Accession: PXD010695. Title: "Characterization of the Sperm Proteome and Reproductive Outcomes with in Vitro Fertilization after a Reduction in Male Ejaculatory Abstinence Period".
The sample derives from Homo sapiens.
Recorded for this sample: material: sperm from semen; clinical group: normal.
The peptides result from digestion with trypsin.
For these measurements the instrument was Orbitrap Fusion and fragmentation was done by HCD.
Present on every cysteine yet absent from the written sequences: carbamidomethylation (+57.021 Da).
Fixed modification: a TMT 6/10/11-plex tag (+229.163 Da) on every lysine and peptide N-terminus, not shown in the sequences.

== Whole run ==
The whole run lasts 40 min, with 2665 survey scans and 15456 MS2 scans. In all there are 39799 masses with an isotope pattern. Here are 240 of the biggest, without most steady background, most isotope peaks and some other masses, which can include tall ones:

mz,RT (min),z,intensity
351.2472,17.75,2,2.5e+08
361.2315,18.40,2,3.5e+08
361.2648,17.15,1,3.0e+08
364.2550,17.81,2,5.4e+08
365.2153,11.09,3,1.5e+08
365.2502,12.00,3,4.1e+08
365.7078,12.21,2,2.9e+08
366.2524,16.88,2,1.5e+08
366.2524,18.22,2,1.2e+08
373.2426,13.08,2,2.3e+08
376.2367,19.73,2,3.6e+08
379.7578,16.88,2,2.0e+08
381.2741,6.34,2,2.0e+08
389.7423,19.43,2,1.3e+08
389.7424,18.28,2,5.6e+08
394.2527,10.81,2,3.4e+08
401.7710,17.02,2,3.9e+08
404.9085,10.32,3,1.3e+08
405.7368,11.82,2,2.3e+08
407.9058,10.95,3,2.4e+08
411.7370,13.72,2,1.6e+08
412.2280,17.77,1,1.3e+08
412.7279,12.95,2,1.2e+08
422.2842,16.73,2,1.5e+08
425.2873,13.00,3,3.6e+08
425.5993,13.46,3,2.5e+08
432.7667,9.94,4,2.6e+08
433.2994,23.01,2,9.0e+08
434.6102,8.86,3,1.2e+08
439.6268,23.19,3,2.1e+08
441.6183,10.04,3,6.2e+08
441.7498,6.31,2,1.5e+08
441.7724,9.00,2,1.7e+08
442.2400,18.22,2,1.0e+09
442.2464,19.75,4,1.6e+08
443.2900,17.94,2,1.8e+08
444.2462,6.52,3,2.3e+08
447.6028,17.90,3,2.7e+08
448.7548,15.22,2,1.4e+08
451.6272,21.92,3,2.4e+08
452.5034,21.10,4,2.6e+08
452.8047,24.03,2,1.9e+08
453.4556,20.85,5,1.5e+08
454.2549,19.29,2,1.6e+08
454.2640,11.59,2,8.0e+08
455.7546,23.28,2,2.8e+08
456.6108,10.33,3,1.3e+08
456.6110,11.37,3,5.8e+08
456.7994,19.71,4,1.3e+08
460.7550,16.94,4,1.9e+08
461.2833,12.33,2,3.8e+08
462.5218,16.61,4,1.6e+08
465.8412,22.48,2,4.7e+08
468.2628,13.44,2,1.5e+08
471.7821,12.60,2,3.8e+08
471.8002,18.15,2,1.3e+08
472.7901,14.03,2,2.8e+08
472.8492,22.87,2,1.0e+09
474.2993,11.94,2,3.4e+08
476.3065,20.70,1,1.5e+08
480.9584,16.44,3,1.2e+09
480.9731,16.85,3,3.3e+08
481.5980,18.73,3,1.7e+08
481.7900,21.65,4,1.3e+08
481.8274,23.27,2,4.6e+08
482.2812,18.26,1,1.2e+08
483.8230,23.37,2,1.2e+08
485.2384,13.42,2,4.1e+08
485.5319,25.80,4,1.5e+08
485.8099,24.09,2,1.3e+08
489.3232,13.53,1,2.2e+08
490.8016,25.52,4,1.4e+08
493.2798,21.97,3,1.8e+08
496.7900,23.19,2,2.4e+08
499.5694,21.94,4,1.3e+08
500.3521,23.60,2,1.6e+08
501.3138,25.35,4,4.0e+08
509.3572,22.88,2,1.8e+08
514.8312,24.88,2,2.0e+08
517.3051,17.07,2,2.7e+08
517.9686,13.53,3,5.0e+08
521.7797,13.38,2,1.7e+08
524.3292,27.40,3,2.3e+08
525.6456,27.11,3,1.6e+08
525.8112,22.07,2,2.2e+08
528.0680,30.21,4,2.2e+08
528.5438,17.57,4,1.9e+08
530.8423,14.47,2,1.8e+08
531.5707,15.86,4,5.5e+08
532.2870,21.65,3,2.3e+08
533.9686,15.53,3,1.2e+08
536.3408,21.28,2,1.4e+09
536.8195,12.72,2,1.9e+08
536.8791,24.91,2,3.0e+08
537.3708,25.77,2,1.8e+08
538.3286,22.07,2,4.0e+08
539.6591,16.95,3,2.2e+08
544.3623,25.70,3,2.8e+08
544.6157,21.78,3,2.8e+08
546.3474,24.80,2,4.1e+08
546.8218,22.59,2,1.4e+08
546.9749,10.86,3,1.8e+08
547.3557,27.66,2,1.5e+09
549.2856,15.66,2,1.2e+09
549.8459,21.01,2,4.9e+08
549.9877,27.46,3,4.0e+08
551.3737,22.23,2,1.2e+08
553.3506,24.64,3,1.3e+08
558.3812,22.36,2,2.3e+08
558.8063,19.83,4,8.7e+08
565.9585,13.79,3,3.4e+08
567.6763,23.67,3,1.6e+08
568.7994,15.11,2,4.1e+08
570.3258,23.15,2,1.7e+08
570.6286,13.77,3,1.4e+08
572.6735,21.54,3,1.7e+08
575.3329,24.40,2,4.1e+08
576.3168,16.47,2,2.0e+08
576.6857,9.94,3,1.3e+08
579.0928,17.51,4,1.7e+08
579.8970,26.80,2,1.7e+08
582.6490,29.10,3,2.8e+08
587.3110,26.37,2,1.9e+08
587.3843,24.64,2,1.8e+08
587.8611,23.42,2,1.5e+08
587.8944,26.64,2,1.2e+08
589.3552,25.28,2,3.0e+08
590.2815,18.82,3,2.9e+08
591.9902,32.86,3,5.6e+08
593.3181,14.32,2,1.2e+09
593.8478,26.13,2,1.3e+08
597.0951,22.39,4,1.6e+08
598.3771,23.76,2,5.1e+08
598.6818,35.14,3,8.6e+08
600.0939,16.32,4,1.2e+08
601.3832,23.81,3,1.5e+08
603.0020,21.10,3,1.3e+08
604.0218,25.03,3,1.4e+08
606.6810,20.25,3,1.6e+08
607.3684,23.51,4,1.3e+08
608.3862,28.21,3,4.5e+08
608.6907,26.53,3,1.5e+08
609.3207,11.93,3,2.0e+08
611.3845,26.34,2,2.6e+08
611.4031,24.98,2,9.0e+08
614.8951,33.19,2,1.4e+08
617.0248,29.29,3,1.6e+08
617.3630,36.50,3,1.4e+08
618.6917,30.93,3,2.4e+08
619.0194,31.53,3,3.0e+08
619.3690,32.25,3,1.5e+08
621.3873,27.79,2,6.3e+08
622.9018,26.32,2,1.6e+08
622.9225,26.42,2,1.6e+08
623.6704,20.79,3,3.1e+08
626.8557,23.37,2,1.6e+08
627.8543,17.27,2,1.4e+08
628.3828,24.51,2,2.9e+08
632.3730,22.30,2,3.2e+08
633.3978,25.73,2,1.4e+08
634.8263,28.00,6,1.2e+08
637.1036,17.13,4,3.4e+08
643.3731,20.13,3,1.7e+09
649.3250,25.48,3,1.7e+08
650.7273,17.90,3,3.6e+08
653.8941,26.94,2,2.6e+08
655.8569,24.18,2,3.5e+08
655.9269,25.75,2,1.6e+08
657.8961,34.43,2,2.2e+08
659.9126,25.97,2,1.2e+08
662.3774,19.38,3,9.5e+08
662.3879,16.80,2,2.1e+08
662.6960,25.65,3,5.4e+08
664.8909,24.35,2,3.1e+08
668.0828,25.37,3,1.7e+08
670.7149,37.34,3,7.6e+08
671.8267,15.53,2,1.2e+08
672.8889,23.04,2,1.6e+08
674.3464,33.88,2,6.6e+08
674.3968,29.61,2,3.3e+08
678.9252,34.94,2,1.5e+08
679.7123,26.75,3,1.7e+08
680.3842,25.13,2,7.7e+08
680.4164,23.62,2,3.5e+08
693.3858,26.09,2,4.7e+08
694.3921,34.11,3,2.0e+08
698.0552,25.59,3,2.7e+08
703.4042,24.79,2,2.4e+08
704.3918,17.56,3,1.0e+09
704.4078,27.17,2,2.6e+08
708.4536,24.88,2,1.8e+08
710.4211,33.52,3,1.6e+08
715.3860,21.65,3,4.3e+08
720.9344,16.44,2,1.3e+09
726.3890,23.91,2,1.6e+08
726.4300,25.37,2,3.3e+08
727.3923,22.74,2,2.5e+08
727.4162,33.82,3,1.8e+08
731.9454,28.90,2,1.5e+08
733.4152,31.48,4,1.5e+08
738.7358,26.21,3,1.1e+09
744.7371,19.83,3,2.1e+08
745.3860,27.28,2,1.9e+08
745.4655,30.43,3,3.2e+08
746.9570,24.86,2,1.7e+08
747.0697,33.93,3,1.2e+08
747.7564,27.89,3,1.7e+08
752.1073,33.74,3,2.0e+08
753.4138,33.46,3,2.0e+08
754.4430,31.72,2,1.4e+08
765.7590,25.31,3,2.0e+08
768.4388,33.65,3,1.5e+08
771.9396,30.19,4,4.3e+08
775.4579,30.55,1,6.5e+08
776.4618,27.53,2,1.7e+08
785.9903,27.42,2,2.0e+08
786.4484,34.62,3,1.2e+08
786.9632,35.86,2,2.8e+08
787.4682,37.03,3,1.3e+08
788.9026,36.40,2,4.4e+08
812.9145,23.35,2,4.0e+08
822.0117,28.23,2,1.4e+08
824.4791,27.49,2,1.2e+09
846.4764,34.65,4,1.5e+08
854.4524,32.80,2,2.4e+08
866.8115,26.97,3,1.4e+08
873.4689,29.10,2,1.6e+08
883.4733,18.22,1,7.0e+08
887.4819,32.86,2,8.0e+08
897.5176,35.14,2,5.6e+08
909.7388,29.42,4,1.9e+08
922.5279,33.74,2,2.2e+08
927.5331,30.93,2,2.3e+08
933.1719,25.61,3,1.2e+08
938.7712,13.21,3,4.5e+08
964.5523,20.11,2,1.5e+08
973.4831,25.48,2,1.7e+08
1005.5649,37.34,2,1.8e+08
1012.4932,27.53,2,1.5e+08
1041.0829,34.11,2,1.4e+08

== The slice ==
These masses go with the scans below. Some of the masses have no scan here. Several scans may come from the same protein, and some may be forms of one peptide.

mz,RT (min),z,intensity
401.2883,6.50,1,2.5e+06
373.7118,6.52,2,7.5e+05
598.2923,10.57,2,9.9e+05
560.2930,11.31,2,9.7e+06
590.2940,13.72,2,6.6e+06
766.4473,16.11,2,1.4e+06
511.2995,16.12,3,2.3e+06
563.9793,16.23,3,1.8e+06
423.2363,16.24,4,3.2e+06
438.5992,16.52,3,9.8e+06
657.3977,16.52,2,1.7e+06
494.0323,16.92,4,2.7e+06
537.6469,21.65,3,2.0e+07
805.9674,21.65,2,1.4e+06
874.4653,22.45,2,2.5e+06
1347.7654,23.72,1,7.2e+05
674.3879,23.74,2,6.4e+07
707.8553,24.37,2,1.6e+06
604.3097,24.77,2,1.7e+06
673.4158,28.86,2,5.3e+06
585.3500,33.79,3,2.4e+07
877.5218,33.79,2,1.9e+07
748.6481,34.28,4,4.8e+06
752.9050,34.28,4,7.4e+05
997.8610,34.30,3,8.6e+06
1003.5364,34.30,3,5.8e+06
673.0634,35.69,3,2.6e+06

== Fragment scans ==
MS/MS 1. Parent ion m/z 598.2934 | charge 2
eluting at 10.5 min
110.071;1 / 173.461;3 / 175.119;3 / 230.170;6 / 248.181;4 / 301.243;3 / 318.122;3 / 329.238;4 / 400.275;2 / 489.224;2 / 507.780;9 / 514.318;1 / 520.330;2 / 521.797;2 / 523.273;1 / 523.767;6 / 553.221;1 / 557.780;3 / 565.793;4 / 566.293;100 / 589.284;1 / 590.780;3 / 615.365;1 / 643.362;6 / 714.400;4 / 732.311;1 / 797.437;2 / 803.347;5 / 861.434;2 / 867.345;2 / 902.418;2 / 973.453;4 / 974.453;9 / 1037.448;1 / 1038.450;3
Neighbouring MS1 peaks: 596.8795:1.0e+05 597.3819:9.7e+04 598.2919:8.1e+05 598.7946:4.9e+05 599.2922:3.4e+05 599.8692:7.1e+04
Fragment assignments: 175.119 y1 +R, 553.221 y4 +AM(ox)C, 867.345 y7 +ANE, 329.238 b1 +V, 400.275 b2 +A, 514.318 b3 +N, 643.362 b4 +E, 714.400 b5 +A, 861.434 b6 +M(ox), 318.122 y2-17, 489.224 y4-64, 732.311 y6-64, 803.347 y7-64, 797.437 b6-64, 301.243 a1, 615.365 a4, 566.293 parent-64^2+, 589.284 parent-18^2+, 230.170 intact tag
Possible sequences:
  VANEAM(ox)CR - 0.90

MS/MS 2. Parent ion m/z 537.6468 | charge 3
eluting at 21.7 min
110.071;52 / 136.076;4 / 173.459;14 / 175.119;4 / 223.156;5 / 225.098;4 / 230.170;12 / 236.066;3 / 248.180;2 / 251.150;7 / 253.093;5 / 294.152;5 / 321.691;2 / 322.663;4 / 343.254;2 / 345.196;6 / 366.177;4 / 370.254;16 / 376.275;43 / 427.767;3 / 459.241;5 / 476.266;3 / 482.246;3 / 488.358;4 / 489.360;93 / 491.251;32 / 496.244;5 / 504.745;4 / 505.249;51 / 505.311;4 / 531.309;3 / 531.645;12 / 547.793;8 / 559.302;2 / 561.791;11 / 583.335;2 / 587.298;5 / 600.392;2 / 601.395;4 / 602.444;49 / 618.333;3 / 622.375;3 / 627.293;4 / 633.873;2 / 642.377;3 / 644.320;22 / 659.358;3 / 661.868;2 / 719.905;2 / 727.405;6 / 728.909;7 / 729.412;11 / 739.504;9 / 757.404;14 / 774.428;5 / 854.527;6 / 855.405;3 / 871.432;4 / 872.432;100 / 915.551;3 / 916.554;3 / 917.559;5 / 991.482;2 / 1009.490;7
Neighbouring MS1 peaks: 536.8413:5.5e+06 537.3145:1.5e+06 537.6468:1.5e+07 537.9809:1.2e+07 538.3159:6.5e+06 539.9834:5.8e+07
Fragment assignments: 376.275 y1 +K, 489.360 y2 +I, 602.444 y3 +L, 739.504 y4 +H, 370.254 y4^2+, 854.527 y5 +D, 427.767 y5^2+, 633.873 y9^2+, 345.196 b1 +D, 459.241 b2 +N, 587.298 b3 +Q, 644.320 b4 +G, 757.404 b5 +L, 872.432 b6 +D, 1009.490 b7 +H, 505.249 b7^2+, 561.791 b8^2+ +L, 618.333 b9^2+ +I, 627.293 b4-17, 855.405 b6-17, 991.482 b7-18, 496.244 b7-18^2+, 559.302 a3, 729.412 a5, 531.645 parent-18^3+, 223.156 HL-28 internal, 225.098 DH-28 internal, 251.150 HL internal, 253.093 DH internal, 366.177 LDH internal, 110.071 H immonium, 230.170 intact tag
Possible sequences:
  DNQGLDHLIK - 0.99

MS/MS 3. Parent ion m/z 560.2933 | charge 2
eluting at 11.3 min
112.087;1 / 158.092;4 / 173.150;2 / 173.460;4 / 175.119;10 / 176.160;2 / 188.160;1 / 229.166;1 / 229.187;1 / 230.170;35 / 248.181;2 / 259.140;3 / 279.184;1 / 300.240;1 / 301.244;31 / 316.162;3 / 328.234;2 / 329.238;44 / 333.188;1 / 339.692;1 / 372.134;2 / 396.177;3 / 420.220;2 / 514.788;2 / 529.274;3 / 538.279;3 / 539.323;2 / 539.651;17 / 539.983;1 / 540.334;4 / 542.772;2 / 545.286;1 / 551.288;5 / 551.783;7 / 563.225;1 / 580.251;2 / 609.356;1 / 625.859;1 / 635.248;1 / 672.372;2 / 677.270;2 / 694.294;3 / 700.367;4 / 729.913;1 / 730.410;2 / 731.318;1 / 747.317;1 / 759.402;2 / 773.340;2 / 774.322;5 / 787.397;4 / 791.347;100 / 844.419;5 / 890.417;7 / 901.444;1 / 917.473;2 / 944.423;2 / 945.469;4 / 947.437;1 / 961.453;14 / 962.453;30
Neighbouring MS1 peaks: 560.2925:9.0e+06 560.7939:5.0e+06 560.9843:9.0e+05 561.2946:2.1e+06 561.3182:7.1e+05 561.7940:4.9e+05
Fragment assignments: 175.119 y1 +R, 333.188 y3 +GT, 420.220 y4 +S, 580.251 y5 +C, 694.294 y6 +N, 791.347 y7 +P, 396.177 y7^2+, 329.238 b1 +V, 540.334 b3 +PN, 700.367 b4 +C, 787.397 b5 +S, 844.419 b6 +G, 945.469 b7 +T, 158.092 y1-17, 259.140 y2-17, 316.162 y3-17, 563.225 y5-17, 677.270 y6-17, 773.340 y7-18, 774.322 y7-17, 301.244 a1, 672.372 a4, 759.402 a5, 917.473 a7, 551.288 parent-18^2+, 551.783 parent-17^2+, 372.134 PNC internal, 112.087 R-17 immonium, 230.170 intact tag
Possible sequences:
  VPNCSGTR - 0.99

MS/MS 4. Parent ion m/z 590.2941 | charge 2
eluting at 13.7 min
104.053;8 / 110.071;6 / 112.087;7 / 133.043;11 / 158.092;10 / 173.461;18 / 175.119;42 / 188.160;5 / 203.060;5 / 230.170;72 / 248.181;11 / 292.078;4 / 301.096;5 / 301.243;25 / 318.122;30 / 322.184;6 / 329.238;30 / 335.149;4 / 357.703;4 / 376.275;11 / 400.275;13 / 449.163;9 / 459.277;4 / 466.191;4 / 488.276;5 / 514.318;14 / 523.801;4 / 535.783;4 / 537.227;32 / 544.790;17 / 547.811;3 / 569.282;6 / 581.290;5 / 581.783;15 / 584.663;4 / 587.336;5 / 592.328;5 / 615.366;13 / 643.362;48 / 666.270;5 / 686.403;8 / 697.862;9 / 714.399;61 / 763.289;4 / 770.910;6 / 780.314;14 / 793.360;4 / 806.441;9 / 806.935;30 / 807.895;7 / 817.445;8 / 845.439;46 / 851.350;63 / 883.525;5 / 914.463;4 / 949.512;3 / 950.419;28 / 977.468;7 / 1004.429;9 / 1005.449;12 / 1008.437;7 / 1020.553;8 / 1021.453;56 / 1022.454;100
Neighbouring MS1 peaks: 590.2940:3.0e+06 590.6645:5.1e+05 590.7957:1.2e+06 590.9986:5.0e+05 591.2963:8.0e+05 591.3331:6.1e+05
Compared with scan 1, the neutral mass is about 16.00 Da lighter. Shared peaks include scan 1's b1, b2, b3, b4, b5 and y1. Shifted by that mass: scan 1's b6 to 845.439, y4 to 537.227, y7 to 851.350.
Fragment assignments: 175.119 y1 +R, 335.149 y2 +C, 466.191 y3 +M, 537.227 y4 +A, 666.270 y5 +E, 780.314 y6 +N, 851.350 y7 +A, 329.238 b1 +V, 400.275 b2 +A, 514.318 b3 +N, 643.362 b4 +E, 714.399 b5 +A, 845.439 b6 +M, 158.092 y1-17, 318.122 y2-17, 449.163 y3-17, 763.289 y6-17, 301.243 a1, 615.366 a4, 686.403 a5, 817.445 a6, 581.290 parent-18^2+, 581.783 parent-17^2+, 292.078 MC internal, 104.053 M immonium, 112.087 R-17 immonium, 133.043 C(cam) immonium, 230.170 intact tag
Possible sequences:
  VANEAMCR - 0.99

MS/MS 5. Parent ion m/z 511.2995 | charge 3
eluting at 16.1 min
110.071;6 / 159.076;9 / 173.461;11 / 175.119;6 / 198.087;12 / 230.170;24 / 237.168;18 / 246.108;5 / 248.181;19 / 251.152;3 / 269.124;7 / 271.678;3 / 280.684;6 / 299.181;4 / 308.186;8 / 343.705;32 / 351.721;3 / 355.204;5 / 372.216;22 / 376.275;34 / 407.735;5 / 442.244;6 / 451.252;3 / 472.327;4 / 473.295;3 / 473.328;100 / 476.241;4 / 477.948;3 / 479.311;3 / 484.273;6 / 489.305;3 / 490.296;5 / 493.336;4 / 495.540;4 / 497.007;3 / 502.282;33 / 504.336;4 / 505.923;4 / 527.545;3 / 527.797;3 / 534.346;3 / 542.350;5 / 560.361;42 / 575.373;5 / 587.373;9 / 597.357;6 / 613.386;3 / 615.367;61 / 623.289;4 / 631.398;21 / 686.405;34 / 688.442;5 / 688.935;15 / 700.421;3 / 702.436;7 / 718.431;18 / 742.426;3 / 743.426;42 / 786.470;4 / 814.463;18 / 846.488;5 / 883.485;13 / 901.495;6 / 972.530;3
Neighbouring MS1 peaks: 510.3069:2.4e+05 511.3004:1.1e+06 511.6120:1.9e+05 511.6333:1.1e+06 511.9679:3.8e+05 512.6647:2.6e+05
Fragment assignments: 376.275 y1 +K, 473.328 y2 +P, 237.168 y2^2+, 560.361 y3 +S, 280.684 y3^2+, 631.398 y4 +A, 718.431 y5 +S, 846.488 y7 +GA, 502.282 b4, 615.367 b5 +I, 686.405 b6 +A, 743.426 b7 +G, 814.463 b8 +A, 901.495 b9 +S, 972.530 b10 +A, 542.350 y3-18, 271.678 y3-18^2+, 613.386 y4-18, 700.421 y5-18, 484.273 b4-18, 597.357 b5-18, 883.485 b9-18, 587.373 a5, 786.470 a8, 159.076 AS internal, 246.108 SAS internal, 230.170 intact tag
Possible sequences:
  GAGSIAGASASPK - 0.99

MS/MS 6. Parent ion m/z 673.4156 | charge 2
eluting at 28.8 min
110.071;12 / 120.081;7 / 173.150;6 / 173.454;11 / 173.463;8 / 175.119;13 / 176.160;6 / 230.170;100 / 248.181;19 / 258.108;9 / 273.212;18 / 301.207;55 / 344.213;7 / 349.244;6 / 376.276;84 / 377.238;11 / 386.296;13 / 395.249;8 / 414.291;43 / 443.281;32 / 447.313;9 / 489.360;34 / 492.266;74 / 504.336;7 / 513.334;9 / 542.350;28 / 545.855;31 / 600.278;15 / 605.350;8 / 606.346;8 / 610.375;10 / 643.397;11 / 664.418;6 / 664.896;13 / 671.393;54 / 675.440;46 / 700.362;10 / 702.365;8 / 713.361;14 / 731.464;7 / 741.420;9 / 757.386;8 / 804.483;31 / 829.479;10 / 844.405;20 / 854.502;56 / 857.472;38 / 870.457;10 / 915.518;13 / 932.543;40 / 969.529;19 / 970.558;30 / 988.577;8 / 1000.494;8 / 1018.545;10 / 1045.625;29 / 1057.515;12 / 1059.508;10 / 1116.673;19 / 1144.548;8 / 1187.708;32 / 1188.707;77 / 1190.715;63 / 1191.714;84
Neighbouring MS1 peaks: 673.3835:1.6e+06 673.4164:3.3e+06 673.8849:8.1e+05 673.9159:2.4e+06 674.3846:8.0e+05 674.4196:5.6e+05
Fragment assignments: 376.276 y1 +K, 489.360 y2 +L, 675.440 y3 +W, 804.483 y4 +E, 932.543 y5 +Q, 1045.625 y6 +I, 301.207 b1 +A, 414.291 b2 +I, 542.350 b3 +Q, 671.393 b4 +E, 857.472 b5 +W, 970.558 b6 +L, 915.518 y5-17, 273.212 a1, 386.296 a2, 643.397 a4, 829.479 a5, 664.896 parent-17^2+, 230.170 intact tag
Possible sequences:
  AIQEWLK - 0.99

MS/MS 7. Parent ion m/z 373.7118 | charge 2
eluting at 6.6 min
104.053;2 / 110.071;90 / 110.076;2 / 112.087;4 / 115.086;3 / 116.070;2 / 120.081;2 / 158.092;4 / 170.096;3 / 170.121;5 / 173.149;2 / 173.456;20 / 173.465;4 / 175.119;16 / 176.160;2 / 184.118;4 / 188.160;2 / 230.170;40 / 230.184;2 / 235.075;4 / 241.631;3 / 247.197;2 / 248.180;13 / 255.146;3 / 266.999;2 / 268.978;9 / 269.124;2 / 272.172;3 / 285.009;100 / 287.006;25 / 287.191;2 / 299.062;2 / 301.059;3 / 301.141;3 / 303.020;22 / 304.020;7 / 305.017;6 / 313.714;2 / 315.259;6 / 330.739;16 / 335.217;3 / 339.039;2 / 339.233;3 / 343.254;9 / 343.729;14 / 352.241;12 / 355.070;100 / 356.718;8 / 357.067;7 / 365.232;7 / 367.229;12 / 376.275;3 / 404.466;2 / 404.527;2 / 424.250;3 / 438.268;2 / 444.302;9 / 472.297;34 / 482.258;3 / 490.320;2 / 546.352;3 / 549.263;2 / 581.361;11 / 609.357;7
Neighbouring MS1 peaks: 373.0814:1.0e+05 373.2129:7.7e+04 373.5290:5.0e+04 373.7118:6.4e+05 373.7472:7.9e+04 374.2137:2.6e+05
Fragment assignments: -
Possible sequences: unassigned

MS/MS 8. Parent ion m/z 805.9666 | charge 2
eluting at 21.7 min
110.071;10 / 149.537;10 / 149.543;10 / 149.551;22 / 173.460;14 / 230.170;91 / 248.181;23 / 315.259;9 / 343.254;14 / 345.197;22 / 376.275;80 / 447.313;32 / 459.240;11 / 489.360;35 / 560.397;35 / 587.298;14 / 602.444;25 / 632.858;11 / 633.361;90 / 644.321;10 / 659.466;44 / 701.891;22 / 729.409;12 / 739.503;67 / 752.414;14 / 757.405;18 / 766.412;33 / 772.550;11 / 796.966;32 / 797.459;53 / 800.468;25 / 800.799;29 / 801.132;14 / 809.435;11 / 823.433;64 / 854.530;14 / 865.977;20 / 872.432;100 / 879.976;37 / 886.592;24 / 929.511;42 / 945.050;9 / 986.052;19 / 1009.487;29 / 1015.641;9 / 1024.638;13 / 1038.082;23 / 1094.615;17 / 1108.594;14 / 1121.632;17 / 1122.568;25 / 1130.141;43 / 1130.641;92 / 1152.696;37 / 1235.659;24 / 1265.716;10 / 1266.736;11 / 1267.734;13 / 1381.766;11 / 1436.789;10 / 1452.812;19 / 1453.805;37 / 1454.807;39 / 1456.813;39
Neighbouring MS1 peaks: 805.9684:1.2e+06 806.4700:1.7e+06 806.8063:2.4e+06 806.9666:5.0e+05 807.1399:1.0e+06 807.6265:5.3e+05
Same neutral mass as scan 2, at another charge and at about the same time. Shared peaks include scan 2's b5, b6, b7, y1, y2, y3, y4 and y5.
Fragment assignments: 376.275 y1 +K, 489.360 y2 +I, 602.444 y3 +L, 739.503 y4 +H, 854.530 y5 +D, 1024.638 y7 +GL, 1152.696 y8 +Q, 1266.736 y9 +N, 345.197 b1 +D, 459.240 b2 +N, 587.298 b3 +Q, 644.321 b4 +G, 757.405 b5 +L, 872.432 b6 +D, 1009.487 b7 +H, 1122.568 b8 +L, 1235.659 b9 +I, 729.409 a5, 796.966 parent-18^2+, 797.459 parent-17^2+, 110.071 H immonium, 230.170 intact tag, 1267.734 y9 M+1
Possible sequences:
  DNQGLDHLIK - 0.99
Apparently also in the isolation window: LGETYKDHENIVIAK/3 at m/z 806.47, with 447.313 y2, 560.397 y3, 659.466 y4, 772.550 y5, 886.592 y6, 1015.641 y7, 1265.716 b7

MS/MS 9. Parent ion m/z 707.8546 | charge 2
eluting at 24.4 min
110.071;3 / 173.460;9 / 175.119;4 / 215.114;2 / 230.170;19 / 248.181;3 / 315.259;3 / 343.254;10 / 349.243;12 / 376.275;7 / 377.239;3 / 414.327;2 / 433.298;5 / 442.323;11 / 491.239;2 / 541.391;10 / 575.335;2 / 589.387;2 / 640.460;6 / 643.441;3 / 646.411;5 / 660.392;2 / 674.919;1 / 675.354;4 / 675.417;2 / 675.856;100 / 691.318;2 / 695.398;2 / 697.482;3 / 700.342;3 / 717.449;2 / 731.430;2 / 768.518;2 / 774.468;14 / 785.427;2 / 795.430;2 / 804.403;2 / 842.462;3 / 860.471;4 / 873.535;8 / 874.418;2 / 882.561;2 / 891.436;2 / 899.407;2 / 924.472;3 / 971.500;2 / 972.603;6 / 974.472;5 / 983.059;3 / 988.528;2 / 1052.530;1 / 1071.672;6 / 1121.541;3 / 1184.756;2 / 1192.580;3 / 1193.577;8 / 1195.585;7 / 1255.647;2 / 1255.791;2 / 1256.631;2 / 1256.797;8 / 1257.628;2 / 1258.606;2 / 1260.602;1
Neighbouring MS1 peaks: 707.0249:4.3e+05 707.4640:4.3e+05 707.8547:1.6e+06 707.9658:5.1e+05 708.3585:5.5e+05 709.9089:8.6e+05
Fragment assignments: 175.119 y1 +R, 491.239 y4 +QMG, 691.318 y6 +AE, 804.403 y7 +I, 891.436 y8 +S, 377.239 b1 +F, 795.430 b5, 924.472 b6 +E, 1052.530 b7 +Q, 215.114 y2-17, 874.418 y8-17, 974.472 y9-64, 660.392 b4-64, 731.430 b5-64, 860.471 b6-64, 988.528 b7-64, 349.243 a1, 675.856 parent-64^2+, 230.170 intact tag
Possible sequences:
  FM(ox)SIAEQMGR - 0.90
Apparently also in the isolation window: LVVVGAGGVGK/2 at m/z 707.46, with 376.275 y1, 433.298 y2, 442.323 b2, 541.391 b3, 589.387 y4, 640.460 b4, 646.411 y5, 697.482 b5, 717.449 y6, 768.518 b6, 774.468 y7, 873.535 y8, 882.561 b8, 972.603 y9, 1071.672 y10

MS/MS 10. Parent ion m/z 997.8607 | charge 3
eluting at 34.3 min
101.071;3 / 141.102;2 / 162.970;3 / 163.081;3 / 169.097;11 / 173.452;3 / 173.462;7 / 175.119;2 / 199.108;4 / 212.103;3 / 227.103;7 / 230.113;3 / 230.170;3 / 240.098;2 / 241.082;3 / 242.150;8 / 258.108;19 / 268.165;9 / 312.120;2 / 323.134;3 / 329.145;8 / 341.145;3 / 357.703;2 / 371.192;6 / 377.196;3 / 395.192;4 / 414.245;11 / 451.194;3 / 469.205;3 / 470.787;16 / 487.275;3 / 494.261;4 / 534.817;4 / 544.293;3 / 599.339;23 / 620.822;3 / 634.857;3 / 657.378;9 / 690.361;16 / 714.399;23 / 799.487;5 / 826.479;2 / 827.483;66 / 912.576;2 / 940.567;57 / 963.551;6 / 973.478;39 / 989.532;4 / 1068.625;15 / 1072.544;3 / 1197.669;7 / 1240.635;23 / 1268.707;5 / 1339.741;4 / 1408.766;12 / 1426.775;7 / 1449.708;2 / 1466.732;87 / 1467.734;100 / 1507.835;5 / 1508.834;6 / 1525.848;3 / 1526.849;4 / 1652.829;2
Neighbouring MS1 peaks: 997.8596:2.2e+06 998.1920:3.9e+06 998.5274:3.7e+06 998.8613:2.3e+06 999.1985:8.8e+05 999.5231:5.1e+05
Fragment assignments: 175.119 y1 +R, 377.196 y3 +MA, 690.361 y6 +LAE, 973.478 y9 +PAD, 1072.544 y10 +V, 1240.635 y12 +PA, 620.822 y12^2+, 1466.732 y14 +PE, 1652.829 y16 +SV, 487.275 b3 +AGE, 544.293 b4 +G, 657.378 b5 +L, 714.399 b6 +G, 827.483 b7 +L, 940.567 b8 +I, 1068.625 b9 +Q, 1197.669 b10 +E, 1268.707 b11 +A, 1339.741 b12 +A, 1426.775 b13 +S, 1525.848 b14 +V, 1449.708 y14-17, 1408.766 b13-18, 1507.835 b14-18, 799.487 a7, 912.576 a8, 141.102 PA-28 internal, 169.097 PA internal, 199.108 PE-28 internal, 212.103 AAS-18 internal, 227.103 PE internal, 230.113 AAS internal, 240.098 QE-18 internal, 242.150 IQ internal, 258.108 QE internal, 268.165 PAV internal, 329.145 QEA internal, 371.192 IQE internal, 395.192 PEPA internal, 494.261 PEPAV internal, 101.071 Q immonium, 230.170 intact tag, 1467.734 y14 M+1, 1508.834 b14-18 M+1, 1526.849 b14 M+1
Possible sequences:
  AGEGLGLIQEAASVPEPAVPADLAEMAR - 0.99

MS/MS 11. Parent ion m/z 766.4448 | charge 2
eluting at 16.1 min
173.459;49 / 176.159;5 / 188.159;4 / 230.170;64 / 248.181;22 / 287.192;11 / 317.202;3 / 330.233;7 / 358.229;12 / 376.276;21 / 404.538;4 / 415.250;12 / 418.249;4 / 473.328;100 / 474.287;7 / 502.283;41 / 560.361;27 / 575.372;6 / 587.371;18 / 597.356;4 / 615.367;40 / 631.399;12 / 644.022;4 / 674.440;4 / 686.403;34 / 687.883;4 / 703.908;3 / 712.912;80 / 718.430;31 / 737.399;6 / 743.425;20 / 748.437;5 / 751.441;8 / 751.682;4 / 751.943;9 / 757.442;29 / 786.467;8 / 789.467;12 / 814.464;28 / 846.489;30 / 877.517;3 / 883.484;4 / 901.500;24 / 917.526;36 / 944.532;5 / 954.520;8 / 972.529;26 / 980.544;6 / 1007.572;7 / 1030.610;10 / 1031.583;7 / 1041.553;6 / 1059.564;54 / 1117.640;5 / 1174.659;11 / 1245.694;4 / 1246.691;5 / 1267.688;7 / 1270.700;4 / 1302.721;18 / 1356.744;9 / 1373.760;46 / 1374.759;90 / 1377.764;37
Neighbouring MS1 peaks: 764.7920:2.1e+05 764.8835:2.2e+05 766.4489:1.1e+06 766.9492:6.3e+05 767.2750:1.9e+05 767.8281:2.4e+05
The same neutral mass as scan 5, at another charge and at about the same time. Shared peaks include that scan's b9, b10, y1, y2, y3, y4, y5 and y7.
Fragment assignments: 376.276 y1 +K, 473.328 y2 +P, 560.361 y3 +S, 631.399 y4 +A, 718.430 y5 +S, 789.467 y6 +A, 846.489 y7 +G, 917.526 y8 +A, 1030.610 y9 +I, 1117.640 y10 +S, 1174.659 y11 +G, 1245.694 y12 +A, 287.192 b1 +G, 358.229 b2 +A, 415.250 b3 +G, 502.283 b4 +S, 615.367 b5 +I, 686.403 b6 +A, 743.425 b7 +G, 814.464 b8 +A, 901.500 b9 +S, 972.529 b10 +A, 1059.564 b11 +S, 597.356 b5-18, 883.484 b9-18, 954.520 b10-18, 1041.553 b11-18, 330.233 a2, 474.287 a4, 587.371 a5, 786.467 a8, 944.532 a10, 757.442 parent-18^2+, 230.170 intact tag, 1246.691 y12 M+1
Possible sequences:
  GAGSIAGASASPK - 0.99

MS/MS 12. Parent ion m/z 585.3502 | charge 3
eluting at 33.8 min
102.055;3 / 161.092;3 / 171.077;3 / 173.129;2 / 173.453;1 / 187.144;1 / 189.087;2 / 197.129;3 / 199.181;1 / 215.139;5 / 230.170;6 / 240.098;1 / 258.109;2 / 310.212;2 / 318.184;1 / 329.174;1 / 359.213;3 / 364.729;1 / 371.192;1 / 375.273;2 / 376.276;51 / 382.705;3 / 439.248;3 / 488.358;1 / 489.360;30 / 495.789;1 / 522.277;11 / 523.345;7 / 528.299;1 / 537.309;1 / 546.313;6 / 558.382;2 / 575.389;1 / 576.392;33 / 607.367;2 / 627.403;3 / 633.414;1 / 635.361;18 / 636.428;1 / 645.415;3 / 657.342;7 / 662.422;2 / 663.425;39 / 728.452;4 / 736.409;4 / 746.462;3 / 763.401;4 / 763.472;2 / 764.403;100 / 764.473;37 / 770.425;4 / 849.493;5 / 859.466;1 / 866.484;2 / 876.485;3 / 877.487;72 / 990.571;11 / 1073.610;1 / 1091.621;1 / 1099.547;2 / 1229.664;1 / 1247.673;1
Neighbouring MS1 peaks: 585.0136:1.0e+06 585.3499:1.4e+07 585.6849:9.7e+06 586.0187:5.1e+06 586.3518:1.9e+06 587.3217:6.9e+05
Fragment assignments: 376.276 y1 +K, 489.360 y2 +I, 576.392 y3 +S, 663.425 y4 +S, 764.473 y5 +T, 359.213 b1 +E, 522.277 b2 +Y, 635.361 b3 +I, 764.403 b4 +E, 877.487 b5 +I, 990.571 b6 +I, 1091.621 b7 +T, 558.382 y3-18, 645.415 y4-18, 746.462 y5-18, 1073.610 b7-18, 1247.673 b9-18, 607.367 a3, 736.409 a4, 849.493 a5, 161.092 TS-28 internal, 171.077 TS-18 internal, 187.144 IT-28 internal, 189.087 TS internal, 197.129 IT-18 internal, 215.139 IT internal, 102.055 E immonium, 230.170 intact tag
Possible sequences:
  EYIEIITSSIK - 0.99

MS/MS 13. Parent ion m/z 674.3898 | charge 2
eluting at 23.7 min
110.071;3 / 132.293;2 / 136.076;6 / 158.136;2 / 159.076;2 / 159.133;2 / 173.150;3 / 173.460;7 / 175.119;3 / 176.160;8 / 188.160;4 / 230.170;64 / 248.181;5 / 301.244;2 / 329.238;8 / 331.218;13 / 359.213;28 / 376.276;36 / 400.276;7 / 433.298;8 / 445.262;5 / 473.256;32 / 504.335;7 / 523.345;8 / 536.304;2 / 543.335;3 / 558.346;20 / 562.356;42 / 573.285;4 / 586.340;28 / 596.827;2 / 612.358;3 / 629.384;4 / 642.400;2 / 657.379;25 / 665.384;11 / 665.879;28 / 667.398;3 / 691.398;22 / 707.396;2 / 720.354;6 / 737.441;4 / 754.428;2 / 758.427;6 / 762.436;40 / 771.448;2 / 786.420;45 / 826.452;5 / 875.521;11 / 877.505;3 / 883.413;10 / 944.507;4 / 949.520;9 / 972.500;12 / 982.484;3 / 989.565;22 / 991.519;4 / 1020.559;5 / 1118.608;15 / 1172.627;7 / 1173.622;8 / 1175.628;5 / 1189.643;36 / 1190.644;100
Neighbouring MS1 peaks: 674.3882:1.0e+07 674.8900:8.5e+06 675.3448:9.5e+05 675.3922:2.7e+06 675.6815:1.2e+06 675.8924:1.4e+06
Fragment assignments: 376.276 y1 +K, 562.356 y2 +W, 691.398 y3 +E, 762.436 y4 +A, 875.521 y5 +I, 989.565 y6 +N, 359.213 b1 +E, 473.256 b2 +N, 586.340 b3 +I, 657.379 b4 +A, 786.420 b5 +E, 972.500 b6 +W, 331.218 a1, 445.262 a2, 558.346 a3, 629.384 a4, 758.427 a5, 944.507 a6, 665.384 parent-18^2+, 665.879 parent-17^2+, 230.170 intact tag
Possible sequences:
  ENIAEWK - 0.99

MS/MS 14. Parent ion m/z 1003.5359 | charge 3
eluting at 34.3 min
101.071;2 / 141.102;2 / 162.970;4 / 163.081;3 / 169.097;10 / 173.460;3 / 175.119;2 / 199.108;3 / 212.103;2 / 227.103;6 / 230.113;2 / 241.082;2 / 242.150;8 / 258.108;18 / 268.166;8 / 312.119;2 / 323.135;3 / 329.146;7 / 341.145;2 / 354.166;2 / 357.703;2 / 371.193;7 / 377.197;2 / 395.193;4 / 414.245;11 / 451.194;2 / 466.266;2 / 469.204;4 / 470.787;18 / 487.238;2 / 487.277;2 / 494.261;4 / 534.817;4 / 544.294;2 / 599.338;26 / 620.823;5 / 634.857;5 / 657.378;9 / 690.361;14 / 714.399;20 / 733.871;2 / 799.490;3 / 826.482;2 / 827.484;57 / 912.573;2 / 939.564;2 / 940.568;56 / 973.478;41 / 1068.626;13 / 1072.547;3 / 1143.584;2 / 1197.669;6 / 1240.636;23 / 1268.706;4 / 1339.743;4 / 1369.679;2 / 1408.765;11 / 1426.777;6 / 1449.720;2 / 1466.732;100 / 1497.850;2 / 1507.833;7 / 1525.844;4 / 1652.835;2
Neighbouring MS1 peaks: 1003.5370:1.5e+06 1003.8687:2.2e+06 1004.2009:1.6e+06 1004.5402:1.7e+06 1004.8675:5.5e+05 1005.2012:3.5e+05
Fragment assignments: 175.119 y1 +R, 377.197 y3 +MA, 690.361 y6 +LAE, 973.478 y9 +PAD, 487.238 y9^2+, 1072.547 y10 +V, 1143.584 y11 +A, 1240.636 y12 +P, 620.823 y12^2+, 1369.679 y13 +E, 487.277 b3 +AGE, 544.294 b4 +G, 657.378 b5 +L, 714.399 b6 +G, 827.484 b7 +L, 940.568 b8 +I, 1068.626 b9 +Q, 1197.669 b10 +E, 1268.706 b11 +A, 1339.743 b12 +A, 1426.777 b13 +S, 1525.844 b14 +V, 1408.765 b13-18, 1507.833 b14-18, 799.490 a7, 912.573 a8, 1497.850 a14, 141.102 PA-28 internal, 169.097 PA internal, 199.108 EP-28 internal, 212.103 AAS-18 internal, 227.103 EP internal, 230.113 AAS internal, 242.150 IQ internal, 258.108 QE internal, 268.166 PAV internal, 329.146 QEA internal, 371.193 IQE internal, 101.071 Q immonium
Possible sequences:
  AGEGLGLIQEAASVP(ox)EPAVPADLAEMAR as its M+1 isotope - 0.90

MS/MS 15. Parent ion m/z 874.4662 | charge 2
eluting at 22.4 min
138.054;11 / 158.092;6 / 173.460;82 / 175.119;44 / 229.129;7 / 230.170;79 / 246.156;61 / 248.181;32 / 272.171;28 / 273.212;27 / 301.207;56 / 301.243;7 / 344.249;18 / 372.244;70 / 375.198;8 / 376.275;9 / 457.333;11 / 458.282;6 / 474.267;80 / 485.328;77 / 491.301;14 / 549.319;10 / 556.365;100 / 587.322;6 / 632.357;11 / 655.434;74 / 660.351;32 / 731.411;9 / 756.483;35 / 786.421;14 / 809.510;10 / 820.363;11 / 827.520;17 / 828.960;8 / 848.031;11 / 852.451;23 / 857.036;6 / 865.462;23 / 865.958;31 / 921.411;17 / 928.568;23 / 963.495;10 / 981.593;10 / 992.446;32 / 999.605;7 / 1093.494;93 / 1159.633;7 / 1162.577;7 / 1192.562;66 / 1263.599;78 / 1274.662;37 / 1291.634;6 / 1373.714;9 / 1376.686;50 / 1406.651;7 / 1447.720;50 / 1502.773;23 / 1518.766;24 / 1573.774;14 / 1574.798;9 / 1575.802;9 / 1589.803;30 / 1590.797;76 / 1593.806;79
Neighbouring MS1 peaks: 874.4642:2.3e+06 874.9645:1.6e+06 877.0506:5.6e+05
Fragment assignments: 175.119 y1 +R, 246.156 y2 +A, 375.198 y3 +E, 474.267 y4 +V, 820.363 y7 +ACD, 921.411 y8 +T, 992.446 y9 +A, 1093.494 y10 +T, 1192.562 y11 +V, 1263.599 y12 +A, 1376.686 y13 +L, 1447.720 y14 +A, 301.207 b1 +A, 372.244 b2 +A, 485.328 b3 +L, 556.365 b4 +A, 655.434 b5 +V, 756.483 b6 +T, 827.520 b7 +A, 928.568 b8 +T, 999.605 b9 +A, 1159.633 b10 +C, 1274.662 b11 +D, 1502.773 b13 +VE, 158.092 y1-17, 229.129 y2-17, 809.510 b7-18, 981.593 b9-18, 273.212 a1, 344.249 a2, 457.333 a3, 865.462 parent-18^2+, 865.958 parent-17^2+, 230.170 intact tag
Possible sequences:
  AALAVTATACDVEAR - 0.99

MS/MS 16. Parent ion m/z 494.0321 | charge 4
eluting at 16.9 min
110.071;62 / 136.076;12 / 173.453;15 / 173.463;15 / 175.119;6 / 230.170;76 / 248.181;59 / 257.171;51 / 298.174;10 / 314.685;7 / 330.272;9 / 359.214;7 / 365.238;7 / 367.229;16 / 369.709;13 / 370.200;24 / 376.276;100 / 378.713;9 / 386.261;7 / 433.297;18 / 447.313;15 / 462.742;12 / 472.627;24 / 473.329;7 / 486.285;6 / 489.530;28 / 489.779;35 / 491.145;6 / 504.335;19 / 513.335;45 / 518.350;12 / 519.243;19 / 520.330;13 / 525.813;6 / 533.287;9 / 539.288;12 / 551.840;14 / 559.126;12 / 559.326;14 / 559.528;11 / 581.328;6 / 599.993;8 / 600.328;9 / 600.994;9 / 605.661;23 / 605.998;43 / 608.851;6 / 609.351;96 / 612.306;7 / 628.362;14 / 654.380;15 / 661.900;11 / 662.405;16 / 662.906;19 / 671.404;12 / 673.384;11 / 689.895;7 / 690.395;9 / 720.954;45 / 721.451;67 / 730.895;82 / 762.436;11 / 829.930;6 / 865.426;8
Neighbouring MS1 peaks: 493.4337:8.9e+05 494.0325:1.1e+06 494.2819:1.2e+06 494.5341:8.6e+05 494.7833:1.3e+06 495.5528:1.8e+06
Fragment assignments: 376.276 y1 +K, 513.335 y2 +H, 257.171 y2^2+, 628.362 y3 +D, 314.685 y3^2+, 378.713 y4^2+ +Q, 671.404 y7^2+ +KLD, 359.214 b1 +E, 519.243 b2 +C, 551.840 b5^2+ +LKL, 609.351 b6^2+ +D, 673.384 b7^2+ +Q, 730.895 b8^2+ +D, 533.287 b9^3+ +H, 369.709 y4-18^2+, 370.200 y4-17^2+, 486.285 b4-18^2+, 489.530 parent-18^4+, 489.779 parent-17^4+, 110.071 H immonium, 230.170 intact tag
Possible sequences:
  ECLKLDQDHK - 0.99

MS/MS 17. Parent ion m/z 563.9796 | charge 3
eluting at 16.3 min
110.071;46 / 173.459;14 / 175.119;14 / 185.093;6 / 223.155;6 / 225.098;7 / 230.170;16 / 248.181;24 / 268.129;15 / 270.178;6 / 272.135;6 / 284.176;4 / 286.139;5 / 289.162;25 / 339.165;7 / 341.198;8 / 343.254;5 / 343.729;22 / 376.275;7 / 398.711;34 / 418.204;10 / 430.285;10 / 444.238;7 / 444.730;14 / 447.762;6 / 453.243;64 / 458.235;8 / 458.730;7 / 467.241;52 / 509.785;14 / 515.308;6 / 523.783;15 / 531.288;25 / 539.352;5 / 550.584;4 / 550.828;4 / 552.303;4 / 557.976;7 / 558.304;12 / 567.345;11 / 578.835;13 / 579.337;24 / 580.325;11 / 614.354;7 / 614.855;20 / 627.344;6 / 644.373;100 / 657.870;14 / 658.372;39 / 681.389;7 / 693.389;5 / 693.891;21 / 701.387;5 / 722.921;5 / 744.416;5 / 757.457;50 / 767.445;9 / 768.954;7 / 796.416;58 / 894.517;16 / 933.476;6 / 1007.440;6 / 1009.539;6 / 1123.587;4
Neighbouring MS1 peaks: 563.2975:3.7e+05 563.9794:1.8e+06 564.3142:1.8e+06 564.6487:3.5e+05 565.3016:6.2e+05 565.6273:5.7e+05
Fragment assignments: 175.119 y1 +R, 289.162 y2 +N, 418.204 y3 +E, 531.288 y4 +I, 644.373 y5 +L, 757.457 y6 +I, 894.517 y7 +H, 447.762 y7^2+, 1009.539 y8 +D, 1123.587 y9 +N, 343.254 b1 +L, 430.285 b2 +S, 567.345 b3 +H, 284.176 b3^2+, 681.389 b4 +N, 341.198 b4^2+, 796.416 b5 +D, 398.711 b5^2+, 933.476 b6 +H, 467.241 b6^2+, 523.783 b7^2+ +I, 580.325 b8^2+ +L, 701.387 b10^2+ +IE, 272.135 y2-17, 627.344 y5-17, 458.235 b6-18^2+, 458.730 b6-17^2+, 539.352 a3, 557.976 parent-18^3+, 558.304 parent-17^3+, 225.098 SH internal, 110.071 H immonium, 230.170 intact tag
Possible sequences:
  LSHNDHILIENR - 0.99

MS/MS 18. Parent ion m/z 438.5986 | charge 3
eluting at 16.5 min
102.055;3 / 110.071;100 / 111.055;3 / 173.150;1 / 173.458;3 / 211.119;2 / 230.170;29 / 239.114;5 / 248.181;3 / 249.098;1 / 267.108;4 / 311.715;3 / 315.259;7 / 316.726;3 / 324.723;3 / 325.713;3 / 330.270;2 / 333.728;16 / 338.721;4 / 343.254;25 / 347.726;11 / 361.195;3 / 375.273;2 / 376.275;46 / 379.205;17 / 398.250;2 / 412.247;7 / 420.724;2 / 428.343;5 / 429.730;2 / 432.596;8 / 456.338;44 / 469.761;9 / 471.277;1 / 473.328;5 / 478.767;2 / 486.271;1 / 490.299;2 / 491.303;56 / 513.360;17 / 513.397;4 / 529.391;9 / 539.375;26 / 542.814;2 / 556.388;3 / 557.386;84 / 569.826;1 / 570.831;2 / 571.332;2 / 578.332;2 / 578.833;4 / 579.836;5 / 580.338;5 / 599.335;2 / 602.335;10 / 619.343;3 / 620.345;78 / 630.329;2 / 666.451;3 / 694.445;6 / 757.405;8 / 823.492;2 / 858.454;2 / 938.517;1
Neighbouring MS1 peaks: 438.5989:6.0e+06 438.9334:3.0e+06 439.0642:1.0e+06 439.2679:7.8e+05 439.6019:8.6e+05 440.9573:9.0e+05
Fragment assignments: 376.275 y1 +K, 491.303 y2 +D, 620.345 y3 +E, 757.405 y4 +H, 379.205 y4^2+, 858.454 y5 +T, 429.730 y5^2+, 486.271 y6^2+ +L, 343.254 b1 +L, 456.338 b2 +L, 557.386 b3 +T, 694.445 b4 +H, 347.726 b4^2+, 823.492 b5 +E, 412.247 b5^2+, 938.517 b6 +D, 469.761 b6^2+, 602.335 y3-18, 420.724 y5-18^2+, 539.375 b3-18, 338.721 b4-18^2+, 315.259 a1, 428.343 a2, 529.391 a3, 666.451 a4, 432.596 parent-18^3+, 211.119 TH-28 internal, 239.114 TH internal, 249.098 HE-18 internal, 267.108 HE internal, 102.055 E immonium, 110.071 H immonium, 230.170 intact tag
Possible sequences:
  LLTHEDK - 0.99

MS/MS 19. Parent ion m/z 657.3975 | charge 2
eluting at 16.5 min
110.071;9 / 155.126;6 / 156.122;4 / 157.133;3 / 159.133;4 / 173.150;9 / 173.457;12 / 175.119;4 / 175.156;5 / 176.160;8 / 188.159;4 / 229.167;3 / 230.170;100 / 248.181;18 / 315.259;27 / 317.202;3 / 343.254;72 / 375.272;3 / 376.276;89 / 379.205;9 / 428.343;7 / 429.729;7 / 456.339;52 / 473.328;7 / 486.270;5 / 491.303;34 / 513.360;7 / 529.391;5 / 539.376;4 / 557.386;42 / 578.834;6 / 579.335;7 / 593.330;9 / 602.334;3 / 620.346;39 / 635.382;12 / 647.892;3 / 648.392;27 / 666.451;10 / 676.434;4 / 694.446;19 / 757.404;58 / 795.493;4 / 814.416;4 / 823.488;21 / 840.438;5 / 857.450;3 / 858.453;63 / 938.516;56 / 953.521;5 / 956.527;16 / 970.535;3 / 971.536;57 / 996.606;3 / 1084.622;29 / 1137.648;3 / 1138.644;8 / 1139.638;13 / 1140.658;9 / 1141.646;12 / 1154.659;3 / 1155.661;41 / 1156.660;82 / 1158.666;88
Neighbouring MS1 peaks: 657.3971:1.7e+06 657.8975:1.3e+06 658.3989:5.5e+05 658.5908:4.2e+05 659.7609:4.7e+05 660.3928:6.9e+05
The same neutral mass as scan 18, at another charge and at about the same time. The peaks in common include scan 18's y1, y2, y3, y4, y4^2+, y5, y5^2+ and y6^2+.
Fragment assignments: 376.276 y1 +K, 491.303 y2 +D, 620.346 y3 +E, 757.404 y4 +H, 379.205 y4^2+, 858.453 y5 +T, 429.729 y5^2+, 971.536 y6 +L, 486.270 y6^2+, 343.254 b1 +L, 456.339 b2 +L, 557.386 b3 +T, 694.446 b4 +H, 823.488 b5 +E, 938.516 b6 +D, 602.334 y3-18, 840.438 y5-18, 953.521 y6-18, 539.376 b3-18, 676.434 b4-18, 315.259 a1, 428.343 a2, 529.391 a3, 666.451 a4, 795.493 a5, 648.392 parent-18^2+, 110.071 H immonium, 230.170 intact tag
Possible sequences:
  LLTHEDK - 0.99

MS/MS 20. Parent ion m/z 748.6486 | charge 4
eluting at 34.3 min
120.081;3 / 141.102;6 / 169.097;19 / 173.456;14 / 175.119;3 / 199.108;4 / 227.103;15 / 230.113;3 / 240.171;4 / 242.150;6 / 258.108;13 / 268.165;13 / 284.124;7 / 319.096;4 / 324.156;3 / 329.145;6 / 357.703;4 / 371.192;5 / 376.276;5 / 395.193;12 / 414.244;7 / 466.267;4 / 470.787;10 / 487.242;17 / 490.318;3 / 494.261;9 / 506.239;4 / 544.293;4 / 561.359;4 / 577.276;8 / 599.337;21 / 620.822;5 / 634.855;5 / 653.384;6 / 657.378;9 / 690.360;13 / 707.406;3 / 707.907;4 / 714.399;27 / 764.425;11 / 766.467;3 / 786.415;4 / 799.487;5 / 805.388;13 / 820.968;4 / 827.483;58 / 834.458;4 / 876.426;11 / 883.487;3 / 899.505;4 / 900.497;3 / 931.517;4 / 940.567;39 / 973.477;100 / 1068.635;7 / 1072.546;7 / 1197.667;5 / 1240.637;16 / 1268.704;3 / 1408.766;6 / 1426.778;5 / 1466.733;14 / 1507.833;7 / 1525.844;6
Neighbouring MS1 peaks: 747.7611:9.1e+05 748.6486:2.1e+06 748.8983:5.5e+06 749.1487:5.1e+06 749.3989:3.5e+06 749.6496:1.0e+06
The same neutral mass as scan 10, in a different charge state and at about the same time. Shared peaks include scan 10's b14, y1, y6, y9, y10, y12, y12^2+ and y14.
Fragment assignments: 175.119 y1 +R, 506.239 y4 +EMA, 577.276 y5 +A, 690.360 y6 +L, 805.388 y7 +D, 876.426 y8 +A, 973.477 y9 +P, 487.242 y9^2+, 1072.546 y10 +V, 1240.637 y12 +PA, 620.822 y12^2+, 1466.733 y14 +PE, 544.293 b4, 657.378 b5 +L, 714.399 b6 +G, 827.483 b7 +L, 940.567 b8 +I, 1068.635 b9 +Q, 1197.667 b10 +E, 1268.704 b11 +A, 1426.778 b13 +AS, 1525.844 b14 +V, 1408.766 b13-18, 1507.833 b14-18, 799.487 a7, 141.102 PA-28 internal, 169.097 PA internal, 199.108 PE-28 internal, 227.103 PE internal, 230.113 AAS internal, 242.150 IQ internal, 258.108 QE internal, 268.165 PAV internal, 284.124 PAD internal, 324.156 PEP internal, 329.145 QEA internal, 371.192 IQE internal, 395.193 PEPA internal, 494.261 PEPAV internal
Possible sequences:
  AGEGLGLIQEAASVPEPAVPADLAEMAR - 0.99

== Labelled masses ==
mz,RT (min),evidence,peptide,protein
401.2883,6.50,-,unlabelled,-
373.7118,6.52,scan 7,unlabelled,-
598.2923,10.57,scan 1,VANEAM(ox)CR,OPLAH
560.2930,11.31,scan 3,VPNCSGTR,OPLAH
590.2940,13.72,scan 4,VANEAMCR,OPLAH
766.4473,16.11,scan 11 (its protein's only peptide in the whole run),GAGSIAGASASPK,DSP (rests on one peptide)
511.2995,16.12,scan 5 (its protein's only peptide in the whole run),GAGSIAGASASPK,DSP (rests on one peptide)
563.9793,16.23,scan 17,LSHNDHILIENR,CT47A1
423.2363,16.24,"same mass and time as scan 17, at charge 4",LSHNDHILIENR,CT47A1
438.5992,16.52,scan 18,LLTHEDK,ARMC3
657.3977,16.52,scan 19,LLTHEDK,ARMC3
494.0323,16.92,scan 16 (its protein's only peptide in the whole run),ECLKLDQDHK,DNAJC3 (rests on one peptide)
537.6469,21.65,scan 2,DNQGLDHLIK,ARMC3
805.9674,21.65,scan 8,DNQGLDHLIK,ARMC3
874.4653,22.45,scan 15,AALAVTATACDVEAR,ARMC3
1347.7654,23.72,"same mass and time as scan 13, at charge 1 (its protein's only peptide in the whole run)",ENIAEWK,PRPS2 (rests on one peptide)
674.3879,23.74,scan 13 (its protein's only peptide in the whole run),ENIAEWK,PRPS2 (rests on one peptide)
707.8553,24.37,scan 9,FM(ox)SIAEQMGR,OPLAH
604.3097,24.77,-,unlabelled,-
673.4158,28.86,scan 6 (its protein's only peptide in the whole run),AIQEWLK,TKFC (rests on one peptide)
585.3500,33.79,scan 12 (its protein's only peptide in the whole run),EYIEIITSSIK,BRK1 (rests on one peptide)
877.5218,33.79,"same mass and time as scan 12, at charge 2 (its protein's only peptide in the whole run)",EYIEIITSSIK,BRK1 (rests on one peptide)
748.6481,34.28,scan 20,AGEGLGLIQEAASVPEPAVPADLAEMAR,CT47A1
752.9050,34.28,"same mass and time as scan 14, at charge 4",AGEGLGLIQEAASVP(ox)EPAVPADLAEMAR as its M+1 isotope,CT47A1
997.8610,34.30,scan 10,AGEGLGLIQEAASVPEPAVPADLAEMAR,CT47A1
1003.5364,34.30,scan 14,AGEGLGLIQEAASVP(ox)EPAVPADLAEMAR as its M+1 isotope,CT47A1
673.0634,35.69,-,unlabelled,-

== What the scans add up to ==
- Scans 1, 3, 4 and 9: 3 peptides of 5-oxoprolinase (OPLAH, O14841). These scans cover residues 460-467, 745-754 and 907-914 of its 1288 residues.
- Scans 2, 8, 15, 18 and 19: 3 peptides of Armadillo repeat-containing protein 3 (ARMC3, Q5W041). These scans cover residues 75-81, 230-239 and 459-473 of its 872 residues.
- Scans 10, 14, 17 and 20: 2 peptides of Cancer/testis antigen 47A (CT47A1, Q5JQC4). These scans cover residues 134-145 and 182-209 of its 288 residues.